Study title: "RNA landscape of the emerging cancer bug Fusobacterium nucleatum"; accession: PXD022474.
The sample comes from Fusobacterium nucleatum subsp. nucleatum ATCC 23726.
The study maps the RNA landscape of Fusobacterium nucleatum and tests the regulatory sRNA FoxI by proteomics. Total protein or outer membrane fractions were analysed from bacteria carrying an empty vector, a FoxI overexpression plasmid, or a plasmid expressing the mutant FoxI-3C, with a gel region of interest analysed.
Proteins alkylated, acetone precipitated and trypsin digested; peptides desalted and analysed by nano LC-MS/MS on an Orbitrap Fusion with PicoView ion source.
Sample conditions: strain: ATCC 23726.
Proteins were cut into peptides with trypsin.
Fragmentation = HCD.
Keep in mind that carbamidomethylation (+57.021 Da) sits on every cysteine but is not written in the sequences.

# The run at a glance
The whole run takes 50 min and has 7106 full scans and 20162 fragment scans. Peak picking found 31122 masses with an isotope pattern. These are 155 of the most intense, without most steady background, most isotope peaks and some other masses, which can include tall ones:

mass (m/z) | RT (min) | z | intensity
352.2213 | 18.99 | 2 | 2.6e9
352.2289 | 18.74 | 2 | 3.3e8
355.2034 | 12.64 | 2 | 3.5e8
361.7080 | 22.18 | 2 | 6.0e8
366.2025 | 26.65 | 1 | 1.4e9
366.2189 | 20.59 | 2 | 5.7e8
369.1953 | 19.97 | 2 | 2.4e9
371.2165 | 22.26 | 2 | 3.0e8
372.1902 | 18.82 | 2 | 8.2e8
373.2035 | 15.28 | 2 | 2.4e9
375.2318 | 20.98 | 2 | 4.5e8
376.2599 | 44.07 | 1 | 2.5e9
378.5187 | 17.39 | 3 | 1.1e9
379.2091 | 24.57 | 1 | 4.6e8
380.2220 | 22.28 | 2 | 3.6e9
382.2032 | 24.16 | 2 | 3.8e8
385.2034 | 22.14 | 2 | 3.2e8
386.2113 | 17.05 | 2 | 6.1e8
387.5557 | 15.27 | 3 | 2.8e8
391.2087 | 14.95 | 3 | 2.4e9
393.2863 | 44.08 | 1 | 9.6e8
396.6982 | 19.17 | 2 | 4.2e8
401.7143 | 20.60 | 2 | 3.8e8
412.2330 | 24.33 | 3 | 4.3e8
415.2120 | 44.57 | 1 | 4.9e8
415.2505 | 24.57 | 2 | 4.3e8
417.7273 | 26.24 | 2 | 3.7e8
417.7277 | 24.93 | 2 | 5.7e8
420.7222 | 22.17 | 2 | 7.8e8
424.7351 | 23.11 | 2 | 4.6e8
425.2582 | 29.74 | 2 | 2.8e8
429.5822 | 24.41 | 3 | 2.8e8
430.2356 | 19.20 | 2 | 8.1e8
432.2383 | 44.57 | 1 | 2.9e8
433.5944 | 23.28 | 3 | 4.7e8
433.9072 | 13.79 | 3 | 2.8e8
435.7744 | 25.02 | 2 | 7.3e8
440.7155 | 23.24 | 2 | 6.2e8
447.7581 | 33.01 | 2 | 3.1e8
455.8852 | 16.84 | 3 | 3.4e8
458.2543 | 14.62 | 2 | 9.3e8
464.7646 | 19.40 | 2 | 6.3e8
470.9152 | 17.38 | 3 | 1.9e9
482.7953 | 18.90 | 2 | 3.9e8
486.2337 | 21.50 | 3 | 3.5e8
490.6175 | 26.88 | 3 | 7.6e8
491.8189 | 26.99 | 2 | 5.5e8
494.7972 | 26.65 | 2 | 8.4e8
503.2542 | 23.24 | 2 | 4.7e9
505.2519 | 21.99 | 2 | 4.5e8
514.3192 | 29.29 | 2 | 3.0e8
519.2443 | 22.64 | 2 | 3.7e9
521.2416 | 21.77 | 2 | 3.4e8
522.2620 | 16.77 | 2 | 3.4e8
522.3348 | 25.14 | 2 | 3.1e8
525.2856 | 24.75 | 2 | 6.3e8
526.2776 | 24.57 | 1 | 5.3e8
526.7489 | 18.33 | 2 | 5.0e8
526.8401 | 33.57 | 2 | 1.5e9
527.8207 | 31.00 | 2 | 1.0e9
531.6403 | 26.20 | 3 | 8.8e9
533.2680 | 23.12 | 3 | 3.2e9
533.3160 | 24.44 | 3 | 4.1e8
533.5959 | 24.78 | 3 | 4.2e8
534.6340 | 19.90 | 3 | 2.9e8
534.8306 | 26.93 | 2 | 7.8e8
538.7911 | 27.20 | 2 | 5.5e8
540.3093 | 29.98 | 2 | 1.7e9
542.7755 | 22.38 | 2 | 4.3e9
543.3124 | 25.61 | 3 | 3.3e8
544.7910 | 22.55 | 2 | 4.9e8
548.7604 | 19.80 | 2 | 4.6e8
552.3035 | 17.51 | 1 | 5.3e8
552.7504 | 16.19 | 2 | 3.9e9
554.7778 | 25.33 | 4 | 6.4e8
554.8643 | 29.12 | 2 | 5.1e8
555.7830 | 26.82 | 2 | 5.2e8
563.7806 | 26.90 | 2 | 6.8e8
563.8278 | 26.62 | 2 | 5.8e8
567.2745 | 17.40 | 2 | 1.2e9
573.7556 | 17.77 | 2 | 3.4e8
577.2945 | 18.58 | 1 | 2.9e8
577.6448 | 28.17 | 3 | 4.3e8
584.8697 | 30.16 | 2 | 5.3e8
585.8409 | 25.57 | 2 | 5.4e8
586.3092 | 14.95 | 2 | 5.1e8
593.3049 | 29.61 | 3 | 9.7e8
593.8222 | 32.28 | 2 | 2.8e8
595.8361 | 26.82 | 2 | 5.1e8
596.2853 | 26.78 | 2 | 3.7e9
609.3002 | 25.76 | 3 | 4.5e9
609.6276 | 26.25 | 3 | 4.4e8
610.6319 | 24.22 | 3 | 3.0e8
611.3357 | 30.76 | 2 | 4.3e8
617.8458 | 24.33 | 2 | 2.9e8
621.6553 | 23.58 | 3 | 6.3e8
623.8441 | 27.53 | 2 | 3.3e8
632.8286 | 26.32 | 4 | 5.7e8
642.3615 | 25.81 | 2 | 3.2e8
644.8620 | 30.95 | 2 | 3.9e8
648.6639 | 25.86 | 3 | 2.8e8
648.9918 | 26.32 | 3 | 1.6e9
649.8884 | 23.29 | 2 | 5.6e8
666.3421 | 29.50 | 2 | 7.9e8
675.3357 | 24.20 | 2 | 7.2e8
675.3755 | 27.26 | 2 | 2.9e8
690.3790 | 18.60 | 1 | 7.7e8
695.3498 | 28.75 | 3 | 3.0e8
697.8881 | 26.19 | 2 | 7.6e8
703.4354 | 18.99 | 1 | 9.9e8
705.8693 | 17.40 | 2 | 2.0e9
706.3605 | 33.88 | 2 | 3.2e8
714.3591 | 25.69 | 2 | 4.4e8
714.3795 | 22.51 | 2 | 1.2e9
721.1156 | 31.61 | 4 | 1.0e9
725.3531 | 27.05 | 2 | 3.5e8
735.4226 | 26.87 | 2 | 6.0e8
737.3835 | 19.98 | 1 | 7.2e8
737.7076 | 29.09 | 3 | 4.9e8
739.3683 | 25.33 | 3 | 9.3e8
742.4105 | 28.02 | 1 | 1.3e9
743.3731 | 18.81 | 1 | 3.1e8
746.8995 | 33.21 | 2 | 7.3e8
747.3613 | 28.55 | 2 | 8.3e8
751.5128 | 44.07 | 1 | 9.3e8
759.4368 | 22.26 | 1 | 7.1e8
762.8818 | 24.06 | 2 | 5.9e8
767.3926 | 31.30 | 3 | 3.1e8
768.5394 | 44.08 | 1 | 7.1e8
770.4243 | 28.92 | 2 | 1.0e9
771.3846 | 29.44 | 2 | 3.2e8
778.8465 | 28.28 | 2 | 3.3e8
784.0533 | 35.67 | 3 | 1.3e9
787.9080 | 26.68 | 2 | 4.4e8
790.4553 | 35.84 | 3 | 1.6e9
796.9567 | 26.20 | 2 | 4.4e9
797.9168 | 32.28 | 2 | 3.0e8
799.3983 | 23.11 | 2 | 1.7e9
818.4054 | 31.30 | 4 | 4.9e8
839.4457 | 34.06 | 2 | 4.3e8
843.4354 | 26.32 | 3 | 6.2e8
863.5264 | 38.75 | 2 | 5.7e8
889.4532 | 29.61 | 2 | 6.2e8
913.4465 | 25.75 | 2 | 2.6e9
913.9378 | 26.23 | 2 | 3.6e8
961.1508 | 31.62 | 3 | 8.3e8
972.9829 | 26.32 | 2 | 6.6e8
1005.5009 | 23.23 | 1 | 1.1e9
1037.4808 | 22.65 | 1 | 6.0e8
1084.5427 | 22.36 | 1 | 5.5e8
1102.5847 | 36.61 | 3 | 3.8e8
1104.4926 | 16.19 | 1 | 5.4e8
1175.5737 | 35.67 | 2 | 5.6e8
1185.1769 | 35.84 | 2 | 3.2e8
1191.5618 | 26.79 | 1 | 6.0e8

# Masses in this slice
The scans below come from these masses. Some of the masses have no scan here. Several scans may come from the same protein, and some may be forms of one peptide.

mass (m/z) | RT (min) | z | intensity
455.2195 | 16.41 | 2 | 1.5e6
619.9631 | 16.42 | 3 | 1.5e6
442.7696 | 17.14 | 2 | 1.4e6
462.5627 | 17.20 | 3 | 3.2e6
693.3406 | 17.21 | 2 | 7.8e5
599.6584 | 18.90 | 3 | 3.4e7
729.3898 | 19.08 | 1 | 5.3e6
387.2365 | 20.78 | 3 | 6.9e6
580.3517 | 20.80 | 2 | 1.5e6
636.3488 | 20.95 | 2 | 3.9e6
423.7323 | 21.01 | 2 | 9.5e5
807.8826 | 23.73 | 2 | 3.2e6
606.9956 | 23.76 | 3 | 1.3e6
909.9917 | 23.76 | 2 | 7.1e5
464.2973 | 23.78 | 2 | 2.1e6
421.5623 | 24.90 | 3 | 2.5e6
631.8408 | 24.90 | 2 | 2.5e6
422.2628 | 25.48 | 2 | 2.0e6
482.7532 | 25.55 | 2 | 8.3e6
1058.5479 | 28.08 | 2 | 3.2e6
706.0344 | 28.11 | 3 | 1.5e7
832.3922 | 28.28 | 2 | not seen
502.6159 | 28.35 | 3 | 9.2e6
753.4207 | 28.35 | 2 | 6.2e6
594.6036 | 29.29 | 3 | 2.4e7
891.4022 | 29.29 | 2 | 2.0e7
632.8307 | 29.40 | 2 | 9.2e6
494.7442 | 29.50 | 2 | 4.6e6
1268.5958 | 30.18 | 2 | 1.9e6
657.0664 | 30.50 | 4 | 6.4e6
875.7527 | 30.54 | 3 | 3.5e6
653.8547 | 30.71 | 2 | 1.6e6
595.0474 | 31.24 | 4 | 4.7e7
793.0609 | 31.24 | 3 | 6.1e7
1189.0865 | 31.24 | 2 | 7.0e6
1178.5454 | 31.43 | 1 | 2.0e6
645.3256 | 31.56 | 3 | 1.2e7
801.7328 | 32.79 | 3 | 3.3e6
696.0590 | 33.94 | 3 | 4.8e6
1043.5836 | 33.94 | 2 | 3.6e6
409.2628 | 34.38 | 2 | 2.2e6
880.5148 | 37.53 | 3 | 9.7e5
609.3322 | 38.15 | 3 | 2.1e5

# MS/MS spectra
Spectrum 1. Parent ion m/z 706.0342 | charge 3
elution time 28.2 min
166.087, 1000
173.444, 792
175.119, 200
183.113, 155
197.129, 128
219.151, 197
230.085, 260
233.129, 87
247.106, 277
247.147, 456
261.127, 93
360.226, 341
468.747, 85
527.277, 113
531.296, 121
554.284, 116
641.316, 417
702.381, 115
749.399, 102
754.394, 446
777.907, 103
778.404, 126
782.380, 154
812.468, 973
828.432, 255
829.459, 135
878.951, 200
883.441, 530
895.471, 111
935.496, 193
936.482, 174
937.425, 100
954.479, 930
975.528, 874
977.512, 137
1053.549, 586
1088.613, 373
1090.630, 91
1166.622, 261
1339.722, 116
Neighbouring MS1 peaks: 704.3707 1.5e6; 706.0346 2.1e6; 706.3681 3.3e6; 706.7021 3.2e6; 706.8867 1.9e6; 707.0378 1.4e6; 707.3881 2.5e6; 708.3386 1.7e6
Annotated peaks:
  175.119 y1 +R
  531.296 y5
  812.468 y8 +PAL
  975.528 y9 +Y
  1088.613 y10 +I
  1339.722 y13 +GGH
  749.399 y15++ +GT
  777.907 y16++ +G
  828.432 y17++ +T
  878.951 y18++ +T
  935.496 y19++ +L
  247.106 b2 +VM(+15.99)
  183.113 b2-CH4SO
  778.404 y16++ isotope
Top candidate: VM(+15.99)LTTGGTGGHIYPALAVADR [high]
Protein: UDP-N-acetylglucosamine--N-acetylmuramyl-(pentapeptide) pyrophosphoryl-undecaprenol N-acetylglucosamine transferase (murG, Q8R5N5)
Probably mixed in: VFIVAEISANHGR, 2+, precursor 706.89. Ions: b2 247.147, y5 554.284, y6 641.316, y7 754.394, y8 883.441, y9 954.479, y10 1053.549

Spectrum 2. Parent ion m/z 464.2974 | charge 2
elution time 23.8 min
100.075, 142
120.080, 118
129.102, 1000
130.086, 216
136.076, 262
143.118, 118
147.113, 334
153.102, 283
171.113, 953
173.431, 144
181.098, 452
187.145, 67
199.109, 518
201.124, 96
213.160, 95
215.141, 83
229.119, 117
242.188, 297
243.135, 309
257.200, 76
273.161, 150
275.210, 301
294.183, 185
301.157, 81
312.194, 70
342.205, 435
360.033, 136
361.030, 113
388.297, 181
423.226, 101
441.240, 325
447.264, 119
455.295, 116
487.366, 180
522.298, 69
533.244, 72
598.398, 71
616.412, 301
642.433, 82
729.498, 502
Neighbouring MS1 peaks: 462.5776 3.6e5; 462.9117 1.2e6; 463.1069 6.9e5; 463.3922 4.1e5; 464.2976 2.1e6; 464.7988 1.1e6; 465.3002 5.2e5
Annotated peaks:
  147.113 y1 +K
  275.210 y2 +K
  487.366 y4 +LV
  616.412 y5 +E
  215.141 b2 +IT
  312.194 b3 +P
  441.240 b4 +E
  129.102 y1-H2O
  130.086 y1-NH3
  257.200 y2-H2O
  598.398 y5-H2O
  294.183 b3-H2O
  423.226 b4-H2O
  187.145 a2
  455.295 prec-H2O++
  342.205 int. ELV
Top candidate: ITPELVKK [medium]
Protein: Diguanylate cyclase (DNF10_01625, A0A323TYA4), if the peptide is right

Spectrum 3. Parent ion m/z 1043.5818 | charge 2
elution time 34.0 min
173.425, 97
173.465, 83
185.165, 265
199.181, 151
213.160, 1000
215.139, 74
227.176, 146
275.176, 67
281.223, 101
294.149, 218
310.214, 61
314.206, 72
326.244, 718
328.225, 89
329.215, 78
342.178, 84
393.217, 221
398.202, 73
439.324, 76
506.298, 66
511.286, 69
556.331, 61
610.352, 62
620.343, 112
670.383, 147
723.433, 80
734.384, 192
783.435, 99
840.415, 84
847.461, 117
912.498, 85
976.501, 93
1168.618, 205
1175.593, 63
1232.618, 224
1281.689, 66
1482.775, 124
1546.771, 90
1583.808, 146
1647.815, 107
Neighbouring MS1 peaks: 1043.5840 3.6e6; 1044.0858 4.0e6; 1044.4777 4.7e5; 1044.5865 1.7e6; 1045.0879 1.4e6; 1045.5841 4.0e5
Annotated peaks:
  294.149 y2 +M(+15.99)K
  393.217 y3 +V
  506.298 y4 +I
  620.343 y5 +N
  734.384 y6 +N
  847.461 y7 +I
  976.501 y8 +E
  1175.593 y10 +AQ
  1232.618 y11 +G
  1546.771 y15
  1647.815 y16 +T
  213.160 b2 +VL
  326.244 b3 +L
  439.324 b4 +I
  329.215 y3-CH4SO
  670.383 y6-CH4SO
  1168.618 y11-CH4SO
  1482.775 y15-CH4SO
  723.433 b8-H2O
  185.165 a2
  199.181 int. LL-CO
  215.139 int. IT
  227.176 int. LL
Top candidate: VLLITGGSLGAQEINNIVM(+15.99)K [high]
Protein: UDP-N-acetylglucosamine--N-acetylmuramyl-(pentapeptide) pyrophosphoryl-undecaprenol N-acetylglucosamine transferase (murG, Q8R5N5)

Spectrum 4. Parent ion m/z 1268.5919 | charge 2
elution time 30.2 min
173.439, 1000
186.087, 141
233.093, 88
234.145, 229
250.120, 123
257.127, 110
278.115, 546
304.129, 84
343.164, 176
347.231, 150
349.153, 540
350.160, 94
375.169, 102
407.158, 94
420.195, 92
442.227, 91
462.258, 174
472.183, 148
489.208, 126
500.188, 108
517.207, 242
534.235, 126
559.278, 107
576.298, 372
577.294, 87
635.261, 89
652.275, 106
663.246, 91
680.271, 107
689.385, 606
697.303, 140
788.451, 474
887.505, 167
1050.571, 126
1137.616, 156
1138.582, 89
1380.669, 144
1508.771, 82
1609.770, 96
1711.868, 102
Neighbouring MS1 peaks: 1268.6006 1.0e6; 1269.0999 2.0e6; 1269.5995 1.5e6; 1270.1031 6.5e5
Annotated peaks:
  234.145 y2 +SK
  347.231 y3 +I
  462.258 y4 +D
  576.298 y5 +N
  689.385 y6 +L
  788.451 y7 +V
  887.505 y8 +V
  1050.571 y9 +Y
  1137.616 y10 +S
  1508.771 y13 +QDQ
  278.115 b2 +YN
  349.153 b3 +A
  420.195 b4 +A
  534.235 b5 +N
  697.303 b6 +Y
  559.278 y5-NH3
  517.207 b5-NH3
  680.271 b6-NH3
  250.120 a2
  186.087 int. NA
  257.127 int. NAA
  343.164 int. LND
  407.158 int. NYE
Top candidate: YNAANYETTQDQSYVVLNDISK [high]
Protein: LytR/CpsA/Psr regulator C-terminal domain-containing protein (HMPREF0397_1146, D5RD61)

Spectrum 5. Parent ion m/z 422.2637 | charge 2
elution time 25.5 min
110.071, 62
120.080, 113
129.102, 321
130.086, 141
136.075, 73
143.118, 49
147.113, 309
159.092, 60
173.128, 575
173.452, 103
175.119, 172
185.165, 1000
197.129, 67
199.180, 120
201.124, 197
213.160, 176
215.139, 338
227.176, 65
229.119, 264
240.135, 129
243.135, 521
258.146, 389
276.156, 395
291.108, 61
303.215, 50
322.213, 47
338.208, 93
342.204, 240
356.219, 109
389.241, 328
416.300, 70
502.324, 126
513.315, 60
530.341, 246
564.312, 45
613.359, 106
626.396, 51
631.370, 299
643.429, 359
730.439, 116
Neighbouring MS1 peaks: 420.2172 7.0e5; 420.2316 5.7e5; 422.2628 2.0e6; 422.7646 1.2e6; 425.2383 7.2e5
Annotated peaks:
  147.113 y1 +K
  276.156 y2 +E
  389.241 y3 +I
  502.324 y4 +I
  631.370 y5 +E
  730.439 y6 +V
  213.160 b2 +LV
  342.204 b3 +E
  129.102 y1-H2O
  130.086 y1-NH3
  258.146 y2-H2O
  613.359 y5-H2O
  185.165 a2
  199.180 int. II-CO
  201.124 int. VE-CO
  215.139 int. EI-CO
  227.176 int. II
  229.119 int. VE
  243.135 int. EI
  338.208 int. EII-H2O
  356.219 int. EII
Top candidate: LVEIIEK [high]
Protein: Small ribosomal subunit protein uS17 (rpsQ, Q8RIG4)

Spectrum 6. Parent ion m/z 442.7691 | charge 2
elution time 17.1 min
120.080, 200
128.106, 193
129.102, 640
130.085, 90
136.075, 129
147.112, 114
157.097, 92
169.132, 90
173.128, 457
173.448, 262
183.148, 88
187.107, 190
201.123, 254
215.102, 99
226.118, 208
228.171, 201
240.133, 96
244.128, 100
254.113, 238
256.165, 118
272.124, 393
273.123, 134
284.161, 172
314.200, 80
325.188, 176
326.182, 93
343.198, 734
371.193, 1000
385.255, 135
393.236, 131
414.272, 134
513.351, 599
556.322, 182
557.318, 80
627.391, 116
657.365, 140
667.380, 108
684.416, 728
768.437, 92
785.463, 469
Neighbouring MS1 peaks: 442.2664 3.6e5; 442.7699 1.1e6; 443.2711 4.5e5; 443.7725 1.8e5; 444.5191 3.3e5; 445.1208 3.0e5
Annotated peaks:
  147.112 y1 +K
  513.351 y4 +PLR
  627.391 y5 +N
  314.200 y5++
  684.416 y6 +G
  785.463 y7 +T
  393.236 y7++
  201.123 b2 +VT
  129.102 y1-H2O
  130.085 y1-NH3
  667.380 y6-NH3
  768.437 y7-NH3
  240.133 b3-H2O
  173.128 a2
  325.188 int. NPL
Top candidate: VTGNPLRK [high]
Protein: UDP-N-acetylglucosamine--N-acetylmuramyl-(pentapeptide) pyrophosphoryl-undecaprenol N-acetylglucosamine transferase (murG, Q8R5N5)

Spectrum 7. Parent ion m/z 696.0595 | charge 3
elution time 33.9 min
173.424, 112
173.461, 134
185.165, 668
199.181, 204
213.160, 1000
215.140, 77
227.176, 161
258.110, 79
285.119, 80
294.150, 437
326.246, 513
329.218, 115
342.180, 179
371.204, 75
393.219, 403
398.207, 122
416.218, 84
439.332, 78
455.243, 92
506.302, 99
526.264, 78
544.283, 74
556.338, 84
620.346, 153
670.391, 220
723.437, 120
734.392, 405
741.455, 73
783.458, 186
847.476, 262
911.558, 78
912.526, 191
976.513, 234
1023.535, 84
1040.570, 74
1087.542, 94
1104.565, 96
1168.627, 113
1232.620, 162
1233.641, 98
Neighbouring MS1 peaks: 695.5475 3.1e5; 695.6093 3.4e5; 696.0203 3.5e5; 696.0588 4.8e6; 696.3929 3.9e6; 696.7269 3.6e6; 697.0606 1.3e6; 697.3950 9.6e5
The same neutral mass as scan 3, in a different charge state and at about the same time. Recurring here: scan 3's y2, y3, y4, y5, y6, y7, y8 and y11.
Annotated peaks:
  294.150 y2 +M(+15.99)K
  393.219 y3 +V
  506.302 y4 +I
  620.346 y5 +N
  734.392 y6 +N
  847.476 y7 +I
  976.513 y8 +E
  1104.565 y9 +Q
  1232.620 y11 +GA
  213.160 b2 +VL
  326.246 b3 +L
  439.332 b4 +I
  741.455 b8
  911.558 b10 +LG
  329.218 y3-CH4SO
  670.391 y6-CH4SO
  1087.542 y9-NH3
  544.283 y9-NH3++
  723.437 b8-H2O
  185.165 a2
  199.181 int. LL-CO
  215.140 int. IT
  227.176 int. LL
  258.110 int. QE
  342.180 int. INN
Top candidate: VLLITGGSLGAQEINNIVM(+15.99)K [high]
Protein: UDP-N-acetylglucosamine--N-acetylmuramyl-(pentapeptide) pyrophosphoryl-undecaprenol N-acetylglucosamine transferase (murG, Q8R5N5)

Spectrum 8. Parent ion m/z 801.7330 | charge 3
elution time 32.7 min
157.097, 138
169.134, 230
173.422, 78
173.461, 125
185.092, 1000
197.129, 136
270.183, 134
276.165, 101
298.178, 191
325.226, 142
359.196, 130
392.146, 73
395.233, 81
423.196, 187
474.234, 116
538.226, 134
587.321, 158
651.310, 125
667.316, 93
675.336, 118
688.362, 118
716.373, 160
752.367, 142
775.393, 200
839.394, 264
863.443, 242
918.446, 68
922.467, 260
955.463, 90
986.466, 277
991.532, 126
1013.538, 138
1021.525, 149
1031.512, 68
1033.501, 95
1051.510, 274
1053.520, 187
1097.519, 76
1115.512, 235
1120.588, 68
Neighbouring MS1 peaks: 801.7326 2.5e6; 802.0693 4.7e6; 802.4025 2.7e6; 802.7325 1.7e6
Annotated peaks:
  423.196 y3 +M(+15.99)EK
  538.226 y4 +D
  651.310 y5 +L
  752.367 y6 +T
  839.394 y7 +S
  986.466 y8 +F
  1115.512 y9 +E
  955.463 y15++
  1053.520 y17++ +PV
  185.092 b2 +(+26.02)-TG
  298.178 b3 +L
  395.233 b4 +P
  1013.538 b9
  359.196 y3-CH4SO
  688.362 y6-CH4SO
  775.393 y7-CH4SO
  922.467 y8-CH4SO
  1051.510 y9-CH4SO
  1021.525 y17-CH4SO++
  157.097 a2
  270.183 a3
  197.129 int. PV
  325.226 int. PVK
  716.373 int. PVKFDE
Top candidate: (+26.02)-TGLPVKFDEFKEFSTLDM(+15.99)EK [fairly high]
Protein: Oxidoreductase, NAD-binding domain protein (wlbA, D5RFG6)

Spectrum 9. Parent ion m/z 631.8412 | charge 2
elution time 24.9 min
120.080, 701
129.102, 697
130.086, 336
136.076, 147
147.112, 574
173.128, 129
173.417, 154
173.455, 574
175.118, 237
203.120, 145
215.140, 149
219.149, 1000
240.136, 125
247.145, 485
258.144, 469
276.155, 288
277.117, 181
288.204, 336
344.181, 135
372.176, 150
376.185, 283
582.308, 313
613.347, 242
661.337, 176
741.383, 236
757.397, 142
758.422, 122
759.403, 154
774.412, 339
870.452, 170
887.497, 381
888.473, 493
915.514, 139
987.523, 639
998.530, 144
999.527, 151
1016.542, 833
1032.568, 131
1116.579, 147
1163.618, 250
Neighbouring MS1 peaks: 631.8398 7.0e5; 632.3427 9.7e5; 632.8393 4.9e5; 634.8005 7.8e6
Annotated peaks:
  147.112 y1 +K
  276.155 y2 +E
  661.337 y5 +RND
  774.412 y6 +I
  887.497 y7 +I
  1016.542 y8 +E
  1163.618 y9 +F
  582.308 y9++
  247.145 b2 +VF
  376.185 b3 +E
  987.523 b8
  1116.579 b9 +E
  129.102 y1-H2O
  130.086 y1-NH3
  258.144 y2-H2O
  757.397 y6-NH3
  870.452 y7-NH3
  998.530 y8-H2O
  999.527 y8-NH3
  219.149 a2
  277.117 int. FE
  120.080 imm. F
Top candidate: VFEIIRNDEK [high]
Protein: UDP-N-acetylglucosamine--N-acetylmuramyl-(pentapeptide) pyrophosphoryl-undecaprenol N-acetylglucosamine transferase (murG, Q8R5N5)

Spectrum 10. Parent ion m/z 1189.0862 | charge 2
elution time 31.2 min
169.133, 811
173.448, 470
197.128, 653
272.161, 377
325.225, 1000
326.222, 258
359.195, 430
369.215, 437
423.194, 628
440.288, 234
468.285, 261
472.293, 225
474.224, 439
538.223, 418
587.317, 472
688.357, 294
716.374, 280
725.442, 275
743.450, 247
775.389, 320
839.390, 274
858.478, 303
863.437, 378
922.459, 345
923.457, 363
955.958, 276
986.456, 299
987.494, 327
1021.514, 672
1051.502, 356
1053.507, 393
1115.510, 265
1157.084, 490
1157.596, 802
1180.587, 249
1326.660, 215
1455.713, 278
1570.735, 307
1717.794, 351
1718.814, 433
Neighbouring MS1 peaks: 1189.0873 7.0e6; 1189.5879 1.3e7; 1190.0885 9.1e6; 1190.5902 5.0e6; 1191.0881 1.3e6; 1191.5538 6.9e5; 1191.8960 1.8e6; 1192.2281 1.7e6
Against scan 8, this peptide measures about 26.02 Da lighter. The peaks in common include scan 8's y3, y4, y7, y8, y9 and y17++. Shifted by that mass: scan 8's b3 to 272.161, b4 to 369.215.
Annotated peaks:
  423.194 y3 +M(+15.99)EK
  538.223 y4 +D
  839.390 y7 +STL
  986.456 y8 +F
  1115.510 y9 +E
  1053.507 y17++
  272.161 b3 +TGL
  369.215 b4 +P
  468.285 b5 +V
  743.450 b7 +KF
  858.478 b8 +D
  1051.502 b18++
  359.195 y3-CH4SO
  474.224 y4-CH4SO
  688.357 y6-CH4SO
  775.389 y7-CH4SO
  922.459 y8-CH4SO
  1326.660 y11-CH4SO
  1455.713 y12-CH4SO
  1570.735 y13-CH4SO
  1021.514 y17-CH4SO++
  725.442 b7-H2O
  440.288 a5
  1180.587 prec-NH3++
  325.225 int. PVK
  472.293 int. PVKF
  923.457 y8-CH4SO isotope
Top candidate: TGLPVKFDEFKEFSTLDM(+15.99)EK [high]
Protein: Oxidoreductase, NAD-binding domain protein (wlbA, D5RFG6)

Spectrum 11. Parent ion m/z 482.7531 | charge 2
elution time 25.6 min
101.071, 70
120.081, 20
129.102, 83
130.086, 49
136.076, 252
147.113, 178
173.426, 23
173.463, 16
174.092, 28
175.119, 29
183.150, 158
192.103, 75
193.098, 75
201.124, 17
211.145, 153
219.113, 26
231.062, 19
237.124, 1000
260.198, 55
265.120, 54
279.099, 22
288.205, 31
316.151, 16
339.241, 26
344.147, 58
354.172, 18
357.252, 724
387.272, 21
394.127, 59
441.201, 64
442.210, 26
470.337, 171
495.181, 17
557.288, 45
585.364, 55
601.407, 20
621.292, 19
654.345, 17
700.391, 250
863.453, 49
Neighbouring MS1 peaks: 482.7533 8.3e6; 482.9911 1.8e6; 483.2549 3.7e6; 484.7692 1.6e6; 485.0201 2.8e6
Annotated peaks:
  147.113 y1 +K
  260.198 y2 +I
  357.252 y3 +P
  470.337 y4 +I
  585.364 y5 +D
  700.391 y6 +D
  863.453 y7 +Y
  265.120 b2 +TY
  129.102 y1-H2O
  130.086 y1-NH3
  339.241 y3-H2O
  237.124 a2
  183.150 int. IP-CO
  211.145 int. IP
  231.062 int. DD
  279.099 int. YD
  344.147 int. DDI
  394.127 int. YDD
  441.201 int. DDIP
  136.076 imm. Y
Top candidate: TYDDIPIK [high]
Protein: UDP-N-acetylglucosamine--N-acetylmuramyl-(pentapeptide) pyrophosphoryl-undecaprenol N-acetylglucosamine transferase (murG, Q8R5N5)

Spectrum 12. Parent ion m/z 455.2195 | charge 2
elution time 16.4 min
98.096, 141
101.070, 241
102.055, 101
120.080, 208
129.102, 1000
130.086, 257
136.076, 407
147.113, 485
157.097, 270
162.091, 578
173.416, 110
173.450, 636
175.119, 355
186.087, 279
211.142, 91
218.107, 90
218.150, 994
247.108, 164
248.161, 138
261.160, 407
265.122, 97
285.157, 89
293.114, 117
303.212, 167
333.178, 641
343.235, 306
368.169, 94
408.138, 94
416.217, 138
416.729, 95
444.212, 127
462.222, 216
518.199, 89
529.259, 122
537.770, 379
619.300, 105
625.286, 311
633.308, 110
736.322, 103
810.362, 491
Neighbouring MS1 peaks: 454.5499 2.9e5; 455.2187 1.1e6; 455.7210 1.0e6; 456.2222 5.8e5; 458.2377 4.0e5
Annotated peaks:
  147.113 y1 +K
  218.150 y2 +A
  333.178 y3 +N(+0.98)
  462.222 y4 +E
  625.286 y5 +Y
  810.362 y7 +GQ
  157.097 b2 +VG
  285.157 b3 +Q
  130.086 y1-NH3
  444.212 y4-H2O
  736.322 y6-NH3
  368.169 y6-H2O++
  129.102 a2
  186.087 int. GQ
  293.114 int. YE
  408.138 int. YEN(+0.98)
  101.070 imm. Q
  102.055 imm. E
  136.076 imm. Y
Top candidate: VGQYEN(+0.98)AK [high]
Protein: UDP-N-acetylglucosamine--N-acetylmuramyl-(pentapeptide) pyrophosphoryl-undecaprenol N-acetylglucosamine transferase (murG, Q8R5N5)

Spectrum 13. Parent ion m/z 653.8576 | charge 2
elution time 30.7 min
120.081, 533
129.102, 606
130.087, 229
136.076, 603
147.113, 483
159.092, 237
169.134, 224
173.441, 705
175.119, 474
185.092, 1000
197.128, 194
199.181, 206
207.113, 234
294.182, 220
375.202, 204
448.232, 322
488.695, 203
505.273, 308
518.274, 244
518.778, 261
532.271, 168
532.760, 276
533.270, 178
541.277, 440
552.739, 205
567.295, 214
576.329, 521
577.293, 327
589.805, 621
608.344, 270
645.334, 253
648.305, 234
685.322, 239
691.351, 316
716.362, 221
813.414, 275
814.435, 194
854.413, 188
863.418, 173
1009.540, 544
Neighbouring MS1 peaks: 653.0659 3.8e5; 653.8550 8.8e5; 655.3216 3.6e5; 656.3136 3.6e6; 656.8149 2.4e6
Annotated peaks:
  147.113 y1 +K
  294.182 y2 +F
  685.322 y5 +FDE
  813.414 y6 +K
  1009.540 y8 +PV
  505.273 y8++
  185.092 b2 +(+26.02)-TG
  129.102 y1-H2O
  130.087 y1-NH3
  448.232 y7-NH3++
  716.362 int. PVKFDE
  120.081 imm. F
Top candidate: (+26.02)-TGLPVKFDEFK [medium]
Protein: Oxidoreductase, NAD-binding domain protein (wlbA, D5RFG6), if the peptide is right

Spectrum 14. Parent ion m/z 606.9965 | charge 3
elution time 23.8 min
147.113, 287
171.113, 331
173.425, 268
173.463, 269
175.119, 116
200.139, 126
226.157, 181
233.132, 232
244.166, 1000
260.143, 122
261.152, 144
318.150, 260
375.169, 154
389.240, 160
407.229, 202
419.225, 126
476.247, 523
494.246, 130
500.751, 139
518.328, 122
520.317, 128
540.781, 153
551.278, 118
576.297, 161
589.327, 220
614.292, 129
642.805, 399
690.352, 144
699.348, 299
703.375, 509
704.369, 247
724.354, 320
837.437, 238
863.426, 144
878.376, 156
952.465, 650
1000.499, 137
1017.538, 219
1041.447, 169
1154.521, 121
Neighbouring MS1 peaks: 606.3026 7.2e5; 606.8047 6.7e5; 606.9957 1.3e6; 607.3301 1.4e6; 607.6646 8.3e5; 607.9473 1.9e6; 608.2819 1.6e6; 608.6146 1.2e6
Annotated peaks:
  147.113 y1 +K
  261.152 y2 +N
  419.225 y4 +SA
  476.247 y5 +G
  589.327 y6 +I
  703.375 y7 +N
  518.328 b4
  1017.538 b8
  642.805 y12-NH3++
  699.348 y13-NH3++
  837.437 y15-NH3++
  1000.499 b8-NH3
  500.751 b8-NH3++
Top candidate: KIYLQEQNVNIGSANK [high]
Protein: UDP-N-acetylglucosamine--N-acetylmuramyl-(pentapeptide) pyrophosphoryl-undecaprenol N-acetylglucosamine transferase (murG, Q8R5N5)

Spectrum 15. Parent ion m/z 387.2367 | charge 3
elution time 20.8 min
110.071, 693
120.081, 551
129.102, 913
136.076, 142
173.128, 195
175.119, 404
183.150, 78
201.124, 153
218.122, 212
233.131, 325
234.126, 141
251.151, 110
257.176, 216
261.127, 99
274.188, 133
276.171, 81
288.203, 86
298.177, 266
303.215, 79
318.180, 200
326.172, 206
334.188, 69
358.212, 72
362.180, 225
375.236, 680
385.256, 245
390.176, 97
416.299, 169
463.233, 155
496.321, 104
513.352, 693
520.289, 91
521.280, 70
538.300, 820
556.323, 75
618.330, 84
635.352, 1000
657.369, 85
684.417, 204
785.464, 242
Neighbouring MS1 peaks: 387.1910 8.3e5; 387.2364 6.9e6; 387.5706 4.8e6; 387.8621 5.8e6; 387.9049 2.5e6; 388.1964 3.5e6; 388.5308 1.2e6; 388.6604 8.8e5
Against scan 6, the neutral mass is about 275.16 Da heavier. The peaks in common include that scan's y4, y6 and y7.
Annotated peaks:
  303.215 y2 +RK
  416.299 y3 +L
  513.352 y4 +P
  257.176 y4++
  684.417 y6 +GN
  785.464 y7 +T
  276.171 b2 +FK
  375.236 b3 +V
  129.102 y1-H2O
  496.321 y4-NH3
  358.212 b3-NH3
  120.081 imm. F
Top candidate: FKVTGNPLRK [high]
Protein: UDP-N-acetylglucosamine--N-acetylmuramyl-(pentapeptide) pyrophosphoryl-undecaprenol N-acetylglucosamine transferase (murG, Q8R5N5)

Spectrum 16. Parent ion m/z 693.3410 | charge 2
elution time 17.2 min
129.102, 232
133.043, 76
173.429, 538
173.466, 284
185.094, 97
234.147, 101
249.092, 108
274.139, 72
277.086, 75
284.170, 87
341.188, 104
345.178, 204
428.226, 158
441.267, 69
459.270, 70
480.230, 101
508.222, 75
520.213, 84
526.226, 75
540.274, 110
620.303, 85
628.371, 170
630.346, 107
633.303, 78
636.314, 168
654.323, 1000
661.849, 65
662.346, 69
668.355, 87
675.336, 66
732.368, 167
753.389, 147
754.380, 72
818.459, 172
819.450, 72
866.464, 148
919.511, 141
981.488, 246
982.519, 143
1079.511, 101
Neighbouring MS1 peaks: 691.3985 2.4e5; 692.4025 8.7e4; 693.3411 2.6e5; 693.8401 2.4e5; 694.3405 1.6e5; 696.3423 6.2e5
Annotated peaks:
  284.170 y2 +HK
  341.188 y3 +G
  428.226 y4 +S
  654.323 y6 +PE
  753.389 y7 +V
  866.464 y8 +L
  981.488 y9 +D
  277.086 b2 +M(+15.99)E
  520.213 b4 +KD
  633.303 b5 +L
  732.368 b6 +V
  129.102 y1-H2O
  636.314 y6-H2O
  249.092 a2
Top candidate: M(+15.99)EKDLVPESGHK [high]
Protein: UDP-N-acetylglucosamine--N-acetylmuramyl-(pentapeptide) pyrophosphoryl-undecaprenol N-acetylglucosamine transferase (murG, Q8R5N5)

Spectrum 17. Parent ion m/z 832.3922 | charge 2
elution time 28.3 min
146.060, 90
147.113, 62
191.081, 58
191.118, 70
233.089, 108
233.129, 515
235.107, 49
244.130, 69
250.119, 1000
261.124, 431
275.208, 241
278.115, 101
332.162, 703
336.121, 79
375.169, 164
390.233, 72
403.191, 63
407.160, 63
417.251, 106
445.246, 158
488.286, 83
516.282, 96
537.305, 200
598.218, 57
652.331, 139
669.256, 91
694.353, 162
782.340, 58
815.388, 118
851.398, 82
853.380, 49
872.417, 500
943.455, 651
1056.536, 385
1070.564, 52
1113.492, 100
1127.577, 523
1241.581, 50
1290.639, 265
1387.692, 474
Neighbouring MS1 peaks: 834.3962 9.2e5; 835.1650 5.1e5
Annotated peaks: no ion series assigned
Top candidate: unknown
Several fragments fit a peptide of similar m/z: NYPYALAGYDFDKK, 2+, precursor 832.90. Ions: y1 147.113, y2 275.208, b2 278.115, b3 375.169, y3 390.233, y4 537.305, y5 652.331, y6 815.388, y7 872.417, y8 943.455, y9 1056.536, y10 1127.577, y11 1290.639, y12 1387.692

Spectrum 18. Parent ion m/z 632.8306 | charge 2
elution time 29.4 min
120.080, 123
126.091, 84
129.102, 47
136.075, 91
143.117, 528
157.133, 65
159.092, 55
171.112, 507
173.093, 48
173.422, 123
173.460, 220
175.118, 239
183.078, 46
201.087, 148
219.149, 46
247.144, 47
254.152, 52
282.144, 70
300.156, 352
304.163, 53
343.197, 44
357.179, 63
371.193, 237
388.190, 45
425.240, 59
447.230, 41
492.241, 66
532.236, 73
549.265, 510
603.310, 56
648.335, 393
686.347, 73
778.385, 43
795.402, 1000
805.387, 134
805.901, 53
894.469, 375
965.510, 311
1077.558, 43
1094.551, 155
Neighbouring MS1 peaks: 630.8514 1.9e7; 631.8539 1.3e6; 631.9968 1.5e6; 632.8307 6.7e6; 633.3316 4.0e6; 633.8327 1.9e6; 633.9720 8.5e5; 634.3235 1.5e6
Annotated peaks:
  175.118 y1 +R
  304.163 y2 +E
  492.241 y4 +ST
  549.265 y5 +G
  648.335 y6 +V
  795.402 y7 +F
  894.469 y8 +V
  965.510 y9 +A
  1094.551 y10 +E
  171.112 b2 +GI
  300.156 b3 +E
  371.193 b4 +A
  388.190 y3-NH3
  532.236 y5-NH3
  778.385 y7-NH3
  282.144 b3-H2O
  143.117 a2
  343.197 a4
  173.093 int. EA-CO
  183.078 int. EA-H2O
  201.087 int. EA
  219.149 int. VF-CO
  247.144 int. VF
  120.080 imm. F
Top candidate: GIEAVFVGSTER [high]
Protein: a variant or close relative of UDP-N-acetylglucosamine--N-acetylmuramyl-(pentapeptide) pyrophosphoryl-undecaprenol N-acetylglucosamine transferase (murG, Q8R5N5)

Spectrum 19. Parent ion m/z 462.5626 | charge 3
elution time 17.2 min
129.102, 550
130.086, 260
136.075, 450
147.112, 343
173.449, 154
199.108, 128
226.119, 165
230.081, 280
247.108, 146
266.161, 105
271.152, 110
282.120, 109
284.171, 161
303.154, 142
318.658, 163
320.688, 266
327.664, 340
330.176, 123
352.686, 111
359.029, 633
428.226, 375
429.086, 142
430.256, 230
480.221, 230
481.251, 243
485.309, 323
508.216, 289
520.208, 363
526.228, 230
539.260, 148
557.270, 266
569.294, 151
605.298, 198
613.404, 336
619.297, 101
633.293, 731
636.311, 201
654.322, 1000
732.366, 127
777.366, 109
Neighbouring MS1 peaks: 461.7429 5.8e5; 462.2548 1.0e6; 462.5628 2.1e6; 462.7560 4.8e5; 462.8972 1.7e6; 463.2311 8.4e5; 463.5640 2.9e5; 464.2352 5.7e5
The same neutral mass as scan 16, at another charge and at about the same time. Shared peaks include that scan's b4, b5, b6, y2, y4 and y6.
Annotated peaks:
  147.112 y1 +K
  284.171 y2 +H
  428.226 y4 +SG
  557.270 y5 +E
  654.322 y6 +P
  327.664 y6++
  520.208 b4
  633.293 b5 +L
  732.366 b6 +V
  129.102 y1-H2O
  130.086 y1-NH3
  266.161 y2-H2O
  539.260 y5-H2O
  636.311 y6-H2O
  318.658 y6-H2O++
  569.294 b5-CH4SO
  605.298 a5
  282.120 int. SGH
  508.216 int. PESGH
Top candidate: M(+15.99)EKDLVPESGHK [high]
Protein: UDP-N-acetylglucosamine--N-acetylmuramyl-(pentapeptide) pyrophosphoryl-undecaprenol N-acetylglucosamine transferase (murG, Q8R5N5)

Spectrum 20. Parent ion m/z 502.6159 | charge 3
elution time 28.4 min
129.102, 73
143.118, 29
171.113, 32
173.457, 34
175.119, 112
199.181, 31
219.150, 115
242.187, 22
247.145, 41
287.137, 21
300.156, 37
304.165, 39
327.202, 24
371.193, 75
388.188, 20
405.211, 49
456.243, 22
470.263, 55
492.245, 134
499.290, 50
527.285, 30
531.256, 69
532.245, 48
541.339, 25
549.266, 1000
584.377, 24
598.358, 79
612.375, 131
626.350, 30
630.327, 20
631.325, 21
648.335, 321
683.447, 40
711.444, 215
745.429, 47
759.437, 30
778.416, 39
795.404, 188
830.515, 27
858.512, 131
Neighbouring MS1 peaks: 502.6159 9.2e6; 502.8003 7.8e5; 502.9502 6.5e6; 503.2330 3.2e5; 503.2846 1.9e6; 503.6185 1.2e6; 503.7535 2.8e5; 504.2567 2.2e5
Against scan 18, the neutral mass is about 241.18 Da heavier. Recurring here: scan 18's y1, y2, y4, y5, y6 and y7. Shifted by that mass: scan 18's b3 to 541.339 (b5 here), b4 to 612.375 (b6 here).
Annotated peaks:
  175.119 y1 +R
  304.165 y2 +E
  405.211 y3 +T
  492.245 y4 +S
  549.266 y5 +G
  648.335 y6 +V
  795.404 y7 +F
  242.187 b2 +IK
  541.339 b5 +GIE
  612.375 b6 +A
  711.444 b7 +V
  858.512 b8 +F
  287.137 y2-NH3
  388.188 y3-NH3
  531.256 y5-H2O
  630.327 y6-H2O
  499.290 b10-NH3++
  584.377 a6
  683.447 a7
  830.515 a8
  143.118 int. GI-CO
  171.113 int. GI
  219.150 int. VF-CO
  247.145 int. VF
  300.156 int. GIE
  371.193 int. GIEA
Top candidate: IKGIEAVFVGSTER [high]
Protein: a variant or close relative of UDP-N-acetylglucosamine--N-acetylmuramyl-(pentapeptide) pyrophosphoryl-undecaprenol N-acetylglucosamine transferase (murG, Q8R5N5)

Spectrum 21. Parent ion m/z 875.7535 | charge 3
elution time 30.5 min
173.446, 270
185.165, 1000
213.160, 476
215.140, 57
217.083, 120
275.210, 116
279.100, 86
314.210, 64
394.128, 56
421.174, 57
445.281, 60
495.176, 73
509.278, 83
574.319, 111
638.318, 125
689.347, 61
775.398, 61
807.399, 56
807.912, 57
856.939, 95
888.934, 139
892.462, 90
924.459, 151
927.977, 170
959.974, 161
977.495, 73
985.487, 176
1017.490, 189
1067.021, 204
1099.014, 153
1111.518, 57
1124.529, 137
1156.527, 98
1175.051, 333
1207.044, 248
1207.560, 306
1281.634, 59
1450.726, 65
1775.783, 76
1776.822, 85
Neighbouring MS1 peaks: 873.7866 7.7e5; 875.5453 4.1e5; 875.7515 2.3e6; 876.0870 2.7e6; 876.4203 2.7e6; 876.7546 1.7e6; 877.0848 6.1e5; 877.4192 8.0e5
Annotated peaks:
  275.210 y2 +KK
  509.278 y4 +SM(+15.99)
  638.318 y5 +E
  807.399 y13++
  1776.822 y14 +Y
  888.934 y14++
  924.459 y15++ +A
  959.974 y16++ +A
  1017.490 y17++ +D
  1099.014 y18++ +Y
  1156.527 y19++ +D
  1207.044 y20++ +T
  213.160 b2 +VL
  314.210 b3 +T
  1111.518 b10
  445.281 y4-CH4SO
  574.319 y5-CH4SO
  689.347 y6-CH4SO
  1450.726 y12-CH4SO
  775.398 y13-CH4SO++
  985.487 y17-CH4SO++
  1067.021 y18-CH4SO++
  1124.529 y19-CH4SO++
  1175.051 y20-CH4SO++
  185.165 a2
  215.140 int. LT
  217.083 int. TD
  279.100 int. DY
  394.128 int. DYD
  421.174 int. YDAA
  495.176 int. TDYD
Top candidate: VLTDYDAAYVFTRDELDESM(+15.99)KK [high]
Protein: a variant or close relative of UDP-N-acetylglucosamine--N-acetylmuramyl-(pentapeptide) pyrophosphoryl-undecaprenol N-acetylglucosamine transferase (murG, Q8R5N5)

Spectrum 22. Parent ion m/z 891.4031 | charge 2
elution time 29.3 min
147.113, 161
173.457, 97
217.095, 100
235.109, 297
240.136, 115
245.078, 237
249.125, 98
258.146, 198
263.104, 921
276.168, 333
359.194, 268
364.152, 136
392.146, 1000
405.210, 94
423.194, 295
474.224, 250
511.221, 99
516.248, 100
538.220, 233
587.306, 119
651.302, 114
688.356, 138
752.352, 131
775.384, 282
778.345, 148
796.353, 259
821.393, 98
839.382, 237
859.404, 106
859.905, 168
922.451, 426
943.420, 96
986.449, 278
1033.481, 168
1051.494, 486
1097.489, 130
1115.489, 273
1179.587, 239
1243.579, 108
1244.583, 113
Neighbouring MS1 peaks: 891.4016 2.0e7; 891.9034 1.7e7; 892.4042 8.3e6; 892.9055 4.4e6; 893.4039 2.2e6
Compared with scan 10, this peptide measures about 595.37 Da lighter. Shared peaks include scan 10's y3, y4, y7, y8 and y9. Moved by the same mass: that scan's b8 to 263.104 (b2 here).
Annotated peaks:
  147.113 y1 +K
  423.194 y3 +M(+15.99)E
  538.220 y4 +D
  651.302 y5 +L
  752.352 y6 +T
  839.382 y7 +S
  986.449 y8 +F
  1115.489 y9 +E
  1243.579 y10 +K
  263.104 b2 +FD
  392.146 b3 +E
  796.353 b6 +FKE
  943.420 b7 +F
  1244.583 b10 +STL
  258.146 y2-H2O
  359.194 y3-CH4SO
  474.224 y4-CH4SO
  587.306 y5-CH4SO
  688.356 y6-CH4SO
  775.384 y7-CH4SO
  922.451 y8-CH4SO
  1051.494 y9-CH4SO
  1097.489 y9-H2O
  1179.587 y10-CH4SO
  778.345 b6-H2O
  235.109 a2
  364.152 a3
  859.404 prec-CH4SO++
  245.078 int. DE
  859.905 prec-CH4SO++ isotope
Top candidate: FDEFKEFSTLDM(+15.99)EK [high]
Protein: Oxidoreductase, NAD-binding domain protein (wlbA, D5RFG6)

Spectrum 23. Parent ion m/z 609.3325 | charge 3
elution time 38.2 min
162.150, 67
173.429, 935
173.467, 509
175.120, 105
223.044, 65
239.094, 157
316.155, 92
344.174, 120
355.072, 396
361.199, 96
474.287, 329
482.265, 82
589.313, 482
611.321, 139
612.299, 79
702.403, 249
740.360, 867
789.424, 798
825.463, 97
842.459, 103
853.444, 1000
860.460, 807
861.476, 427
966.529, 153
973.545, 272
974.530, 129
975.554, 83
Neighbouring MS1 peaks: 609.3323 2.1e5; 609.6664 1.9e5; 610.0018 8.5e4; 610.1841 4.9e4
Annotated peaks:
  175.120 y1 +R
  361.199 y2 +W
  474.287 y3 +I
  589.313 y4 +D
  702.403 y5 +L
  789.424 y6 +S
  860.460 y7 +A
  973.545 y8 +I
  482.265 b5
  611.321 b6 +E
  740.360 b7 +E
  853.444 b8 +I
  966.529 b9 +I
  344.174 y2-NH3
  842.459 y7-H2O
Top candidate: KPNAAEEIIASLDIWR [high]
Protein: UDP-N-acetylglucosamine--N-acetylmuramyl-(pentapeptide) pyrophosphoryl-undecaprenol N-acetylglucosamine transferase (murG, Q8R5N5)

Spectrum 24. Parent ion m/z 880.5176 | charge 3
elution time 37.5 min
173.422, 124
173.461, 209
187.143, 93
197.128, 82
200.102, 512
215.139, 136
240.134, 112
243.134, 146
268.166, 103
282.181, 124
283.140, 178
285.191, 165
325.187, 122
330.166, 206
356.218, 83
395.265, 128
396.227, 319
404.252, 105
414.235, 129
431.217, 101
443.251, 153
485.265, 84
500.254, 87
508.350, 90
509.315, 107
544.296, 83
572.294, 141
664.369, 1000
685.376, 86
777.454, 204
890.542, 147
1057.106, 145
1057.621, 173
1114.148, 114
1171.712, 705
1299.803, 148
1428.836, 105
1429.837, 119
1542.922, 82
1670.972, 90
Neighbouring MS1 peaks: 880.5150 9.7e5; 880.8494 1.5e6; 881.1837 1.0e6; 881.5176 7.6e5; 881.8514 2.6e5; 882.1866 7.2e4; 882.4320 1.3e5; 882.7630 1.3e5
Annotated peaks:
  404.252 y4
  664.369 y6 +PY
  777.454 y7 +I
  890.542 y8 +I
  1171.712 y11 +PAI
  1299.803 y12 +K
  1428.836 y13 +E
  1670.972 y15 +EL
  1057.106 y19++
  200.102 b3 +AGA
  414.235 b5 +LT
  1057.621 y10-NH3
  396.227 b5-H2O
  509.315 b6-H2O
  187.143 int. LT-CO
  197.128 int. LT-H2O
  215.139 int. LT
  243.134 int. EI
  282.181 int. PAI
  330.166 int. ISE
  356.218 int. EII
  395.265 int. PAII
  431.217 int. TISE
  443.251 int. ISEI
  508.350 int. PAIII
  1429.837 y13 isotope
Top candidate: AGALTISEIIELEKPAIIIPYGSIK [fairly high]
Protein: UDP-N-acetylglucosamine--N-acetylmuramyl-(pentapeptide) pyrophosphoryl-undecaprenol N-acetylglucosamine transferase (murG, Q8R5N5)

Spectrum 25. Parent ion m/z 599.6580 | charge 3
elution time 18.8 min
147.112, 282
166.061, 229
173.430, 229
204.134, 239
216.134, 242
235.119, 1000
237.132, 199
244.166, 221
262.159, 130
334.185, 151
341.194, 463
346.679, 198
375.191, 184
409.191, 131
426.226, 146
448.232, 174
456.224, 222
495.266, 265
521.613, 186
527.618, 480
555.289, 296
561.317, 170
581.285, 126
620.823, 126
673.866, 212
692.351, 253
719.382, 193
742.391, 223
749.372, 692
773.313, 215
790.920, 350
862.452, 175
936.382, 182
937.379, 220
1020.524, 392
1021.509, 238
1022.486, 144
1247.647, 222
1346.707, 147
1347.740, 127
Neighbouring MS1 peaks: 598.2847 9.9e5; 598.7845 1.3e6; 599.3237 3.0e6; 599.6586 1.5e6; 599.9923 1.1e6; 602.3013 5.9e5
Annotated peaks: no ion series assigned
Top candidate: no reliable match
Several fragments fit a peptide of similar m/z: SKPHVNIGTIGHVDHGK, 3+, precursor 599.32. Ions: y1 147.112, y2 204.134, b2 216.134, y3 341.194, y5 555.289, y6 692.351, y7 749.372, y8 862.452, y10 1020.524, y12 1247.647

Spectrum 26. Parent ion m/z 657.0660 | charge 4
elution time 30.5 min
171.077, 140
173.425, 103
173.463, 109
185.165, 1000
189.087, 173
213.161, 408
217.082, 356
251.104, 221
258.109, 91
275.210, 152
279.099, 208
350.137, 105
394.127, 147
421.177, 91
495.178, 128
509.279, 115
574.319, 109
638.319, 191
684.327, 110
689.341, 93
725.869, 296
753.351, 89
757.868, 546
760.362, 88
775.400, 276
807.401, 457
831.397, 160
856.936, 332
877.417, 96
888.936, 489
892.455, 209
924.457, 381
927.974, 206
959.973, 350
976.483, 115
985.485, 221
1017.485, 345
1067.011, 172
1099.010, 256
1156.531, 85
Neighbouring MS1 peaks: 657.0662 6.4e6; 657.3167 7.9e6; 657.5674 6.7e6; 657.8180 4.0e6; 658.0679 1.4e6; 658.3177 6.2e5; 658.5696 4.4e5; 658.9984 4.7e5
The same neutral mass as scan 21, in a different charge state and at about the same time. Recurring here: scan 21's y5, y13++, y14++, y15++, y16++, y17++, y18++ and y19++.
Annotated peaks:
  275.210 y2 +KK
  509.279 y4 +SM(+15.99)
  638.319 y5 +E
  753.351 y6 +D
  684.327 y11++
  757.868 y12++ +F
  807.401 y13++ +V
  888.936 y14++ +Y
  924.457 y15++ +A
  959.973 y16++ +A
  1017.485 y17++ +D
  1099.010 y18++ +Y
  1156.531 y19++ +D
  213.161 b2 +VL
  725.869 y12-CH4SO++
  775.400 y13-CH4SO++
  856.936 y14-CH4SO++
  892.455 y15-CH4SO++
  927.974 y16-CH4SO++
  985.485 y17-CH4SO++
  1067.011 y18-CH4SO++
  760.362 b7-H2O
  831.397 b8-H2O
  185.165 a2
  189.087 int. TD-CO
  217.082 int. TD
  251.104 int. DY-CO
  258.109 int. DAA
  279.099 int. DY
  350.137 int. YDA
  394.127 int. DYD
  421.177 int. YDAA
  495.178 int. TDYD
Top candidate: VLTDYDAAYVFTRDELDESM(+15.99)KK [high]
Protein: a variant or close relative of UDP-N-acetylglucosamine--N-acetylmuramyl-(pentapeptide) pyrophosphoryl-undecaprenol N-acetylglucosamine transferase (murG, Q8R5N5)

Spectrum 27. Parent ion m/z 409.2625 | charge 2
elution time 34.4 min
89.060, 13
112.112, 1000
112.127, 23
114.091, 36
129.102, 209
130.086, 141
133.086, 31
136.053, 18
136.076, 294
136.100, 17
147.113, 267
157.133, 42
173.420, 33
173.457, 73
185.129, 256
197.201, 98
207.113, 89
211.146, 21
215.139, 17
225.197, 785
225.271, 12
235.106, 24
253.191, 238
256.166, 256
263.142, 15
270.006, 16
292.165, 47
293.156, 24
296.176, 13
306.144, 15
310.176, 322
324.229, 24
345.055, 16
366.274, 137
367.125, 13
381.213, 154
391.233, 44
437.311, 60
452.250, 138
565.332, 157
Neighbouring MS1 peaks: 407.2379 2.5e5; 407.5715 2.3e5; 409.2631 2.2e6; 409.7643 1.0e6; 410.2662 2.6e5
Annotated peaks:
  147.113 y1 +K
  310.176 y2 +Y
  381.213 y3 +A
  452.250 y4 +A
  565.332 y5 +L
  253.191 b2 +(+26.02)-II
  366.274 b3 +L
  437.311 b4 +A
  129.102 y1-H2O
  130.086 y1-NH3
  292.165 y2-H2O
  112.112 a1
  225.197 a2
  157.133 int. LA-CO
  185.129 int. LA
  207.113 int. AY-CO
  235.106 int. AY
  256.166 int. LAA
  306.144 int. AAY
  136.076 imm. Y
Top candidate: (+26.02)-IILAAYK [fairly high]
Protein: Oxidoreductase, NAD-binding domain protein (wlbA, D5RFG6)

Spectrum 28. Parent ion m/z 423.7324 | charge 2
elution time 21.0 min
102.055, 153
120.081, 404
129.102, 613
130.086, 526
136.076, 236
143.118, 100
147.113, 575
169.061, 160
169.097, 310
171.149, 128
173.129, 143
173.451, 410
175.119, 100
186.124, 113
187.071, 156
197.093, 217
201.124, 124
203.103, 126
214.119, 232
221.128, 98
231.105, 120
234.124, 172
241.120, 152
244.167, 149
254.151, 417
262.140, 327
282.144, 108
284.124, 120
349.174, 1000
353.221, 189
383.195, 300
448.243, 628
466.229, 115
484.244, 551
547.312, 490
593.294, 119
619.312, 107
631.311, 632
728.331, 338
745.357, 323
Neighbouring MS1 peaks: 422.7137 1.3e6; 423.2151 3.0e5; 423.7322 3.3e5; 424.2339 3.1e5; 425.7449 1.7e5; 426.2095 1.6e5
Annotated peaks:
  147.113 y1 +K
  262.140 y2 +D
  349.174 y3 +S
  448.243 y4 +V
  547.312 y5 +V
  187.071 b2 +EG
  129.102 y1-H2O
  130.086 y1-NH3
  169.061 b2-H2O
  282.144 b3-H2O
  102.055 a1
Top candidate: EGIVVSDK [high]
Protein: Small ribosomal subunit protein uS17 (rpsQ, Q8RIG4)

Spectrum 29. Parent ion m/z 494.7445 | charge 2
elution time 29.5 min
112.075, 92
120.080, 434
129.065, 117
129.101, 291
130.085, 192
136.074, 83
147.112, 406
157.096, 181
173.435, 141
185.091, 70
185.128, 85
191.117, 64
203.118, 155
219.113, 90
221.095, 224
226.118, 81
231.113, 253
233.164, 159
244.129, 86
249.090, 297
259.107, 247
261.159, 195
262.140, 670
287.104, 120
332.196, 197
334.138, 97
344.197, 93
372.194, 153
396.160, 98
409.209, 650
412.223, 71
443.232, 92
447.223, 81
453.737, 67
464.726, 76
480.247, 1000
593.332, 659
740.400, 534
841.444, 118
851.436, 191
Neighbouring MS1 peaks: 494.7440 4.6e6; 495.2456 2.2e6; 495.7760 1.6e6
Annotated peaks:
  147.112 y1 +K
  262.140 y2 +D
  409.209 y3 +F
  480.247 y4 +A
  593.332 y5 +L
  740.400 y6 +F
  841.444 y7 +T
  249.090 b2 +M(+15.99)T
  396.160 b3 +F
  129.101 y1-H2O
  130.085 y1-NH3
  244.129 y2-H2O
  412.223 y7-H2O++
  185.091 b2-CH4SO
  221.095 a2
  185.128 int. LA
  191.117 int. AF-CO
  219.113 int. AF
  233.164 int. FL-CO
  261.159 int. FL
  332.196 int. FLA
  334.138 int. AFD
  447.223 int. LAFD
  120.080 imm. F
Top candidate: M(+15.99)TFLAFDK [high]
Protein: UDP-N-acetylglucosamine--N-acetylmuramyl-(pentapeptide) pyrophosphoryl-undecaprenol N-acetylglucosamine transferase (murG, Q8R5N5)

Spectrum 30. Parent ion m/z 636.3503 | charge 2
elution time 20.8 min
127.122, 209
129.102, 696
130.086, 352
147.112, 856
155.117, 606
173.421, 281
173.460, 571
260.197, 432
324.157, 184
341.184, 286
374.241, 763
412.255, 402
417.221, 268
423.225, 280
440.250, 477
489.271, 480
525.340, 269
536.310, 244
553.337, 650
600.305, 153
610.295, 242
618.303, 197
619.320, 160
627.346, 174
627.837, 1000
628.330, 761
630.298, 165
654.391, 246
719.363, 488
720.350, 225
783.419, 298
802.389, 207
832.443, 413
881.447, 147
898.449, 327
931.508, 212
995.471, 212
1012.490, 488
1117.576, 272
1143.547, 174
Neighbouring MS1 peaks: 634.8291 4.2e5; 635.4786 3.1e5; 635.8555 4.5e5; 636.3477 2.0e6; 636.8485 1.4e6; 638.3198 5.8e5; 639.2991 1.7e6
Annotated peaks: no ion series assigned
Top candidate: not identified

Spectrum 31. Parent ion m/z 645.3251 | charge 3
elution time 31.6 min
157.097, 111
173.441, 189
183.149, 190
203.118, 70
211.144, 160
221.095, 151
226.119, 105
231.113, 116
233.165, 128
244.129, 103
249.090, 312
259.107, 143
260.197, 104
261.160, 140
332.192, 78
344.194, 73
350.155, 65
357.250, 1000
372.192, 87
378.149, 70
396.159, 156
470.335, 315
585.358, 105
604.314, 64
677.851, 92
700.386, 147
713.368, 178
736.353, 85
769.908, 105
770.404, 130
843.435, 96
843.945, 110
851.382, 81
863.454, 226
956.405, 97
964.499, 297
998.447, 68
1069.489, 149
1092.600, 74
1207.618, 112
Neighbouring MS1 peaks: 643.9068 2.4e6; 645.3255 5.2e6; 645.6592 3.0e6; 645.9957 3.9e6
Compared with scan 29, the neutral mass is about 945.48 Da heavier. Shared peaks include that scan's b2 and b3. Shifted by that mass: that scan's y1 to 1092.600 (y9 here), y2 to 1207.618 (y10 here).
Annotated peaks:
  260.197 y2 +IK
  357.250 y3 +P
  470.335 y4 +I
  585.358 y5 +D
  700.386 y6 +D
  863.454 y7 +Y
  964.499 y8 +T
  1092.600 y9 +K
  1207.618 y10 +D
  604.314 y10++
  677.851 y11++ +F
  713.368 y12++ +A
  769.908 y13++ +L
  843.435 y14++ +F
  249.090 b2 +M(+15.99)T
  396.159 b3 +F
  378.149 b3-H2O
  221.095 a2
  183.149 int. IP-CO
  211.144 int. IP
  233.165 int. FL-CO
  244.129 int. DK
  261.160 int. FL
  770.404 y13++ isotope
Top candidate: M(+15.99)TFLAFDKTYDDIPIK [high]
Protein: UDP-N-acetylglucosamine--N-acetylmuramyl-(pentapeptide) pyrophosphoryl-undecaprenol N-acetylglucosamine transferase (murG, Q8R5N5)

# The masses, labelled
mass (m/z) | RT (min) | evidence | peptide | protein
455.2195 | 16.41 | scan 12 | VGQYEN(+0.98)AK | murG
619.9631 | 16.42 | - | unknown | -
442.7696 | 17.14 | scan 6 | VTGNPLRK | murG
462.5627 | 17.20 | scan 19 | M(+15.99)EKDLVPESGHK | murG
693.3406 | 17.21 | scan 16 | M(+15.99)EKDLVPESGHK | murG
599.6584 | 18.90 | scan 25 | unknown | -
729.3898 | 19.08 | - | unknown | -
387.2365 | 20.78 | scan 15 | FKVTGNPLRK | murG
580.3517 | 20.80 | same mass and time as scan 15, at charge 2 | FKVTGNPLRK | murG
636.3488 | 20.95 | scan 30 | unknown | -
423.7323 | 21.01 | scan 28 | EGIVVSDK | rpsQ
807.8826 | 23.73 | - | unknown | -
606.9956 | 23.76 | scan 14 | KIYLQEQNVNIGSANK | murG
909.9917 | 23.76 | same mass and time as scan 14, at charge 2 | KIYLQEQNVNIGSANK | murG
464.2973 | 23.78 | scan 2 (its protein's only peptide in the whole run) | ITPELVKK (uncertain) | Diguanylate cyclase (A0A323TYA4), if the peptide is right (rests on one peptide)
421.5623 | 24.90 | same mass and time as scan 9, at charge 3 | VFEIIRNDEK | murG
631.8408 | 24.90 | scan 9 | VFEIIRNDEK | murG
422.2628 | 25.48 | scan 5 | LVEIIEK | rpsQ
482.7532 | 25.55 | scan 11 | TYDDIPIK | murG
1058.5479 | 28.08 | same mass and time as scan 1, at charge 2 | VM(+15.99)LTTGGTGGHIYPALAVADR | murG
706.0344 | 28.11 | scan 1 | VM(+15.99)LTTGGTGGHIYPALAVADR | murG
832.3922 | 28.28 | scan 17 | unknown | -
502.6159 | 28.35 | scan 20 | IKGIEAVFVGSTER | a variant or close relative of murG
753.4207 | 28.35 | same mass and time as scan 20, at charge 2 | IKGIEAVFVGSTER | a variant or close relative of murG
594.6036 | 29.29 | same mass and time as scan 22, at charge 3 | FDEFKEFSTLDM(+15.99)EK | wlbA
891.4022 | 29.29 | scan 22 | FDEFKEFSTLDM(+15.99)EK | wlbA
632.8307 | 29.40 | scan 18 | GIEAVFVGSTER | a variant or close relative of murG
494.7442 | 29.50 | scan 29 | M(+15.99)TFLAFDK | murG
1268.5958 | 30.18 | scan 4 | YNAANYETTQDQSYVVLNDISK | LytR/CpsA/Psr regulator C-terminal domain-containing protein (D5RD61)
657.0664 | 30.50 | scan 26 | VLTDYDAAYVFTRDELDESM(+15.99)KK | a variant or close relative of murG
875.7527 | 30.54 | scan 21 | VLTDYDAAYVFTRDELDESM(+15.99)KK | a variant or close relative of murG
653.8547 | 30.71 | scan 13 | (+26.02)-TGLPVKFDEFK (uncertain) | wlbA, if the peptide is right
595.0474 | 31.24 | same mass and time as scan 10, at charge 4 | TGLPVKFDEFKEFSTLDM(+15.99)EK | wlbA
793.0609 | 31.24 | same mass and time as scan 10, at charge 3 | TGLPVKFDEFKEFSTLDM(+15.99)EK | wlbA
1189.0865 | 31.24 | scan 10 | TGLPVKFDEFKEFSTLDM(+15.99)EK | wlbA
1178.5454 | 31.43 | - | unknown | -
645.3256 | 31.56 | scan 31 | M(+15.99)TFLAFDKTYDDIPIK | murG
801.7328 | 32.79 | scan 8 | (+26.02)-TGLPVKFDEFKEFSTLDM(+15.99)EK | wlbA
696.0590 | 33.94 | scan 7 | VLLITGGSLGAQEINNIVM(+15.99)K | murG
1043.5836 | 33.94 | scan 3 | VLLITGGSLGAQEINNIVM(+15.99)K | murG
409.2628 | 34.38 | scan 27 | (+26.02)-IILAAYK | wlbA
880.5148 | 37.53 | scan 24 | AGALTISEIIELEKPAIIIPYGSIK | murG
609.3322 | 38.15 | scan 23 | KPNAAEEIIASLDIWR | murG

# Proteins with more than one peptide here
- Scans 1, 3, 6, 7, 9, 11, 12, 14, 15, 16, 18, 19, 20, 21, 23, 24, 26, 29 and 31: 16 peptides of UDP-N-acetylglucosamine--N-acetylmuramyl-(pentapeptide) pyrophosphoryl-undecaprenol N-acetylglucosamine transferase (murG, Q8R5N5) or of its close relatives.
- Scans 5 and 28: 2 peptides of Small ribosomal subunit protein uS17 (rpsQ, Q8RIG4). These scans cover residues 9-16 and 75-81 of its 83 residues.
- Scans 8, 10, 22 and 27: 3 peptides of Oxidoreductase, NAD-binding domain protein (wlbA, D5RFG6). These scans cover residues 330-336 and 340-359 of its 359 residues. Scan 13 may belong here too.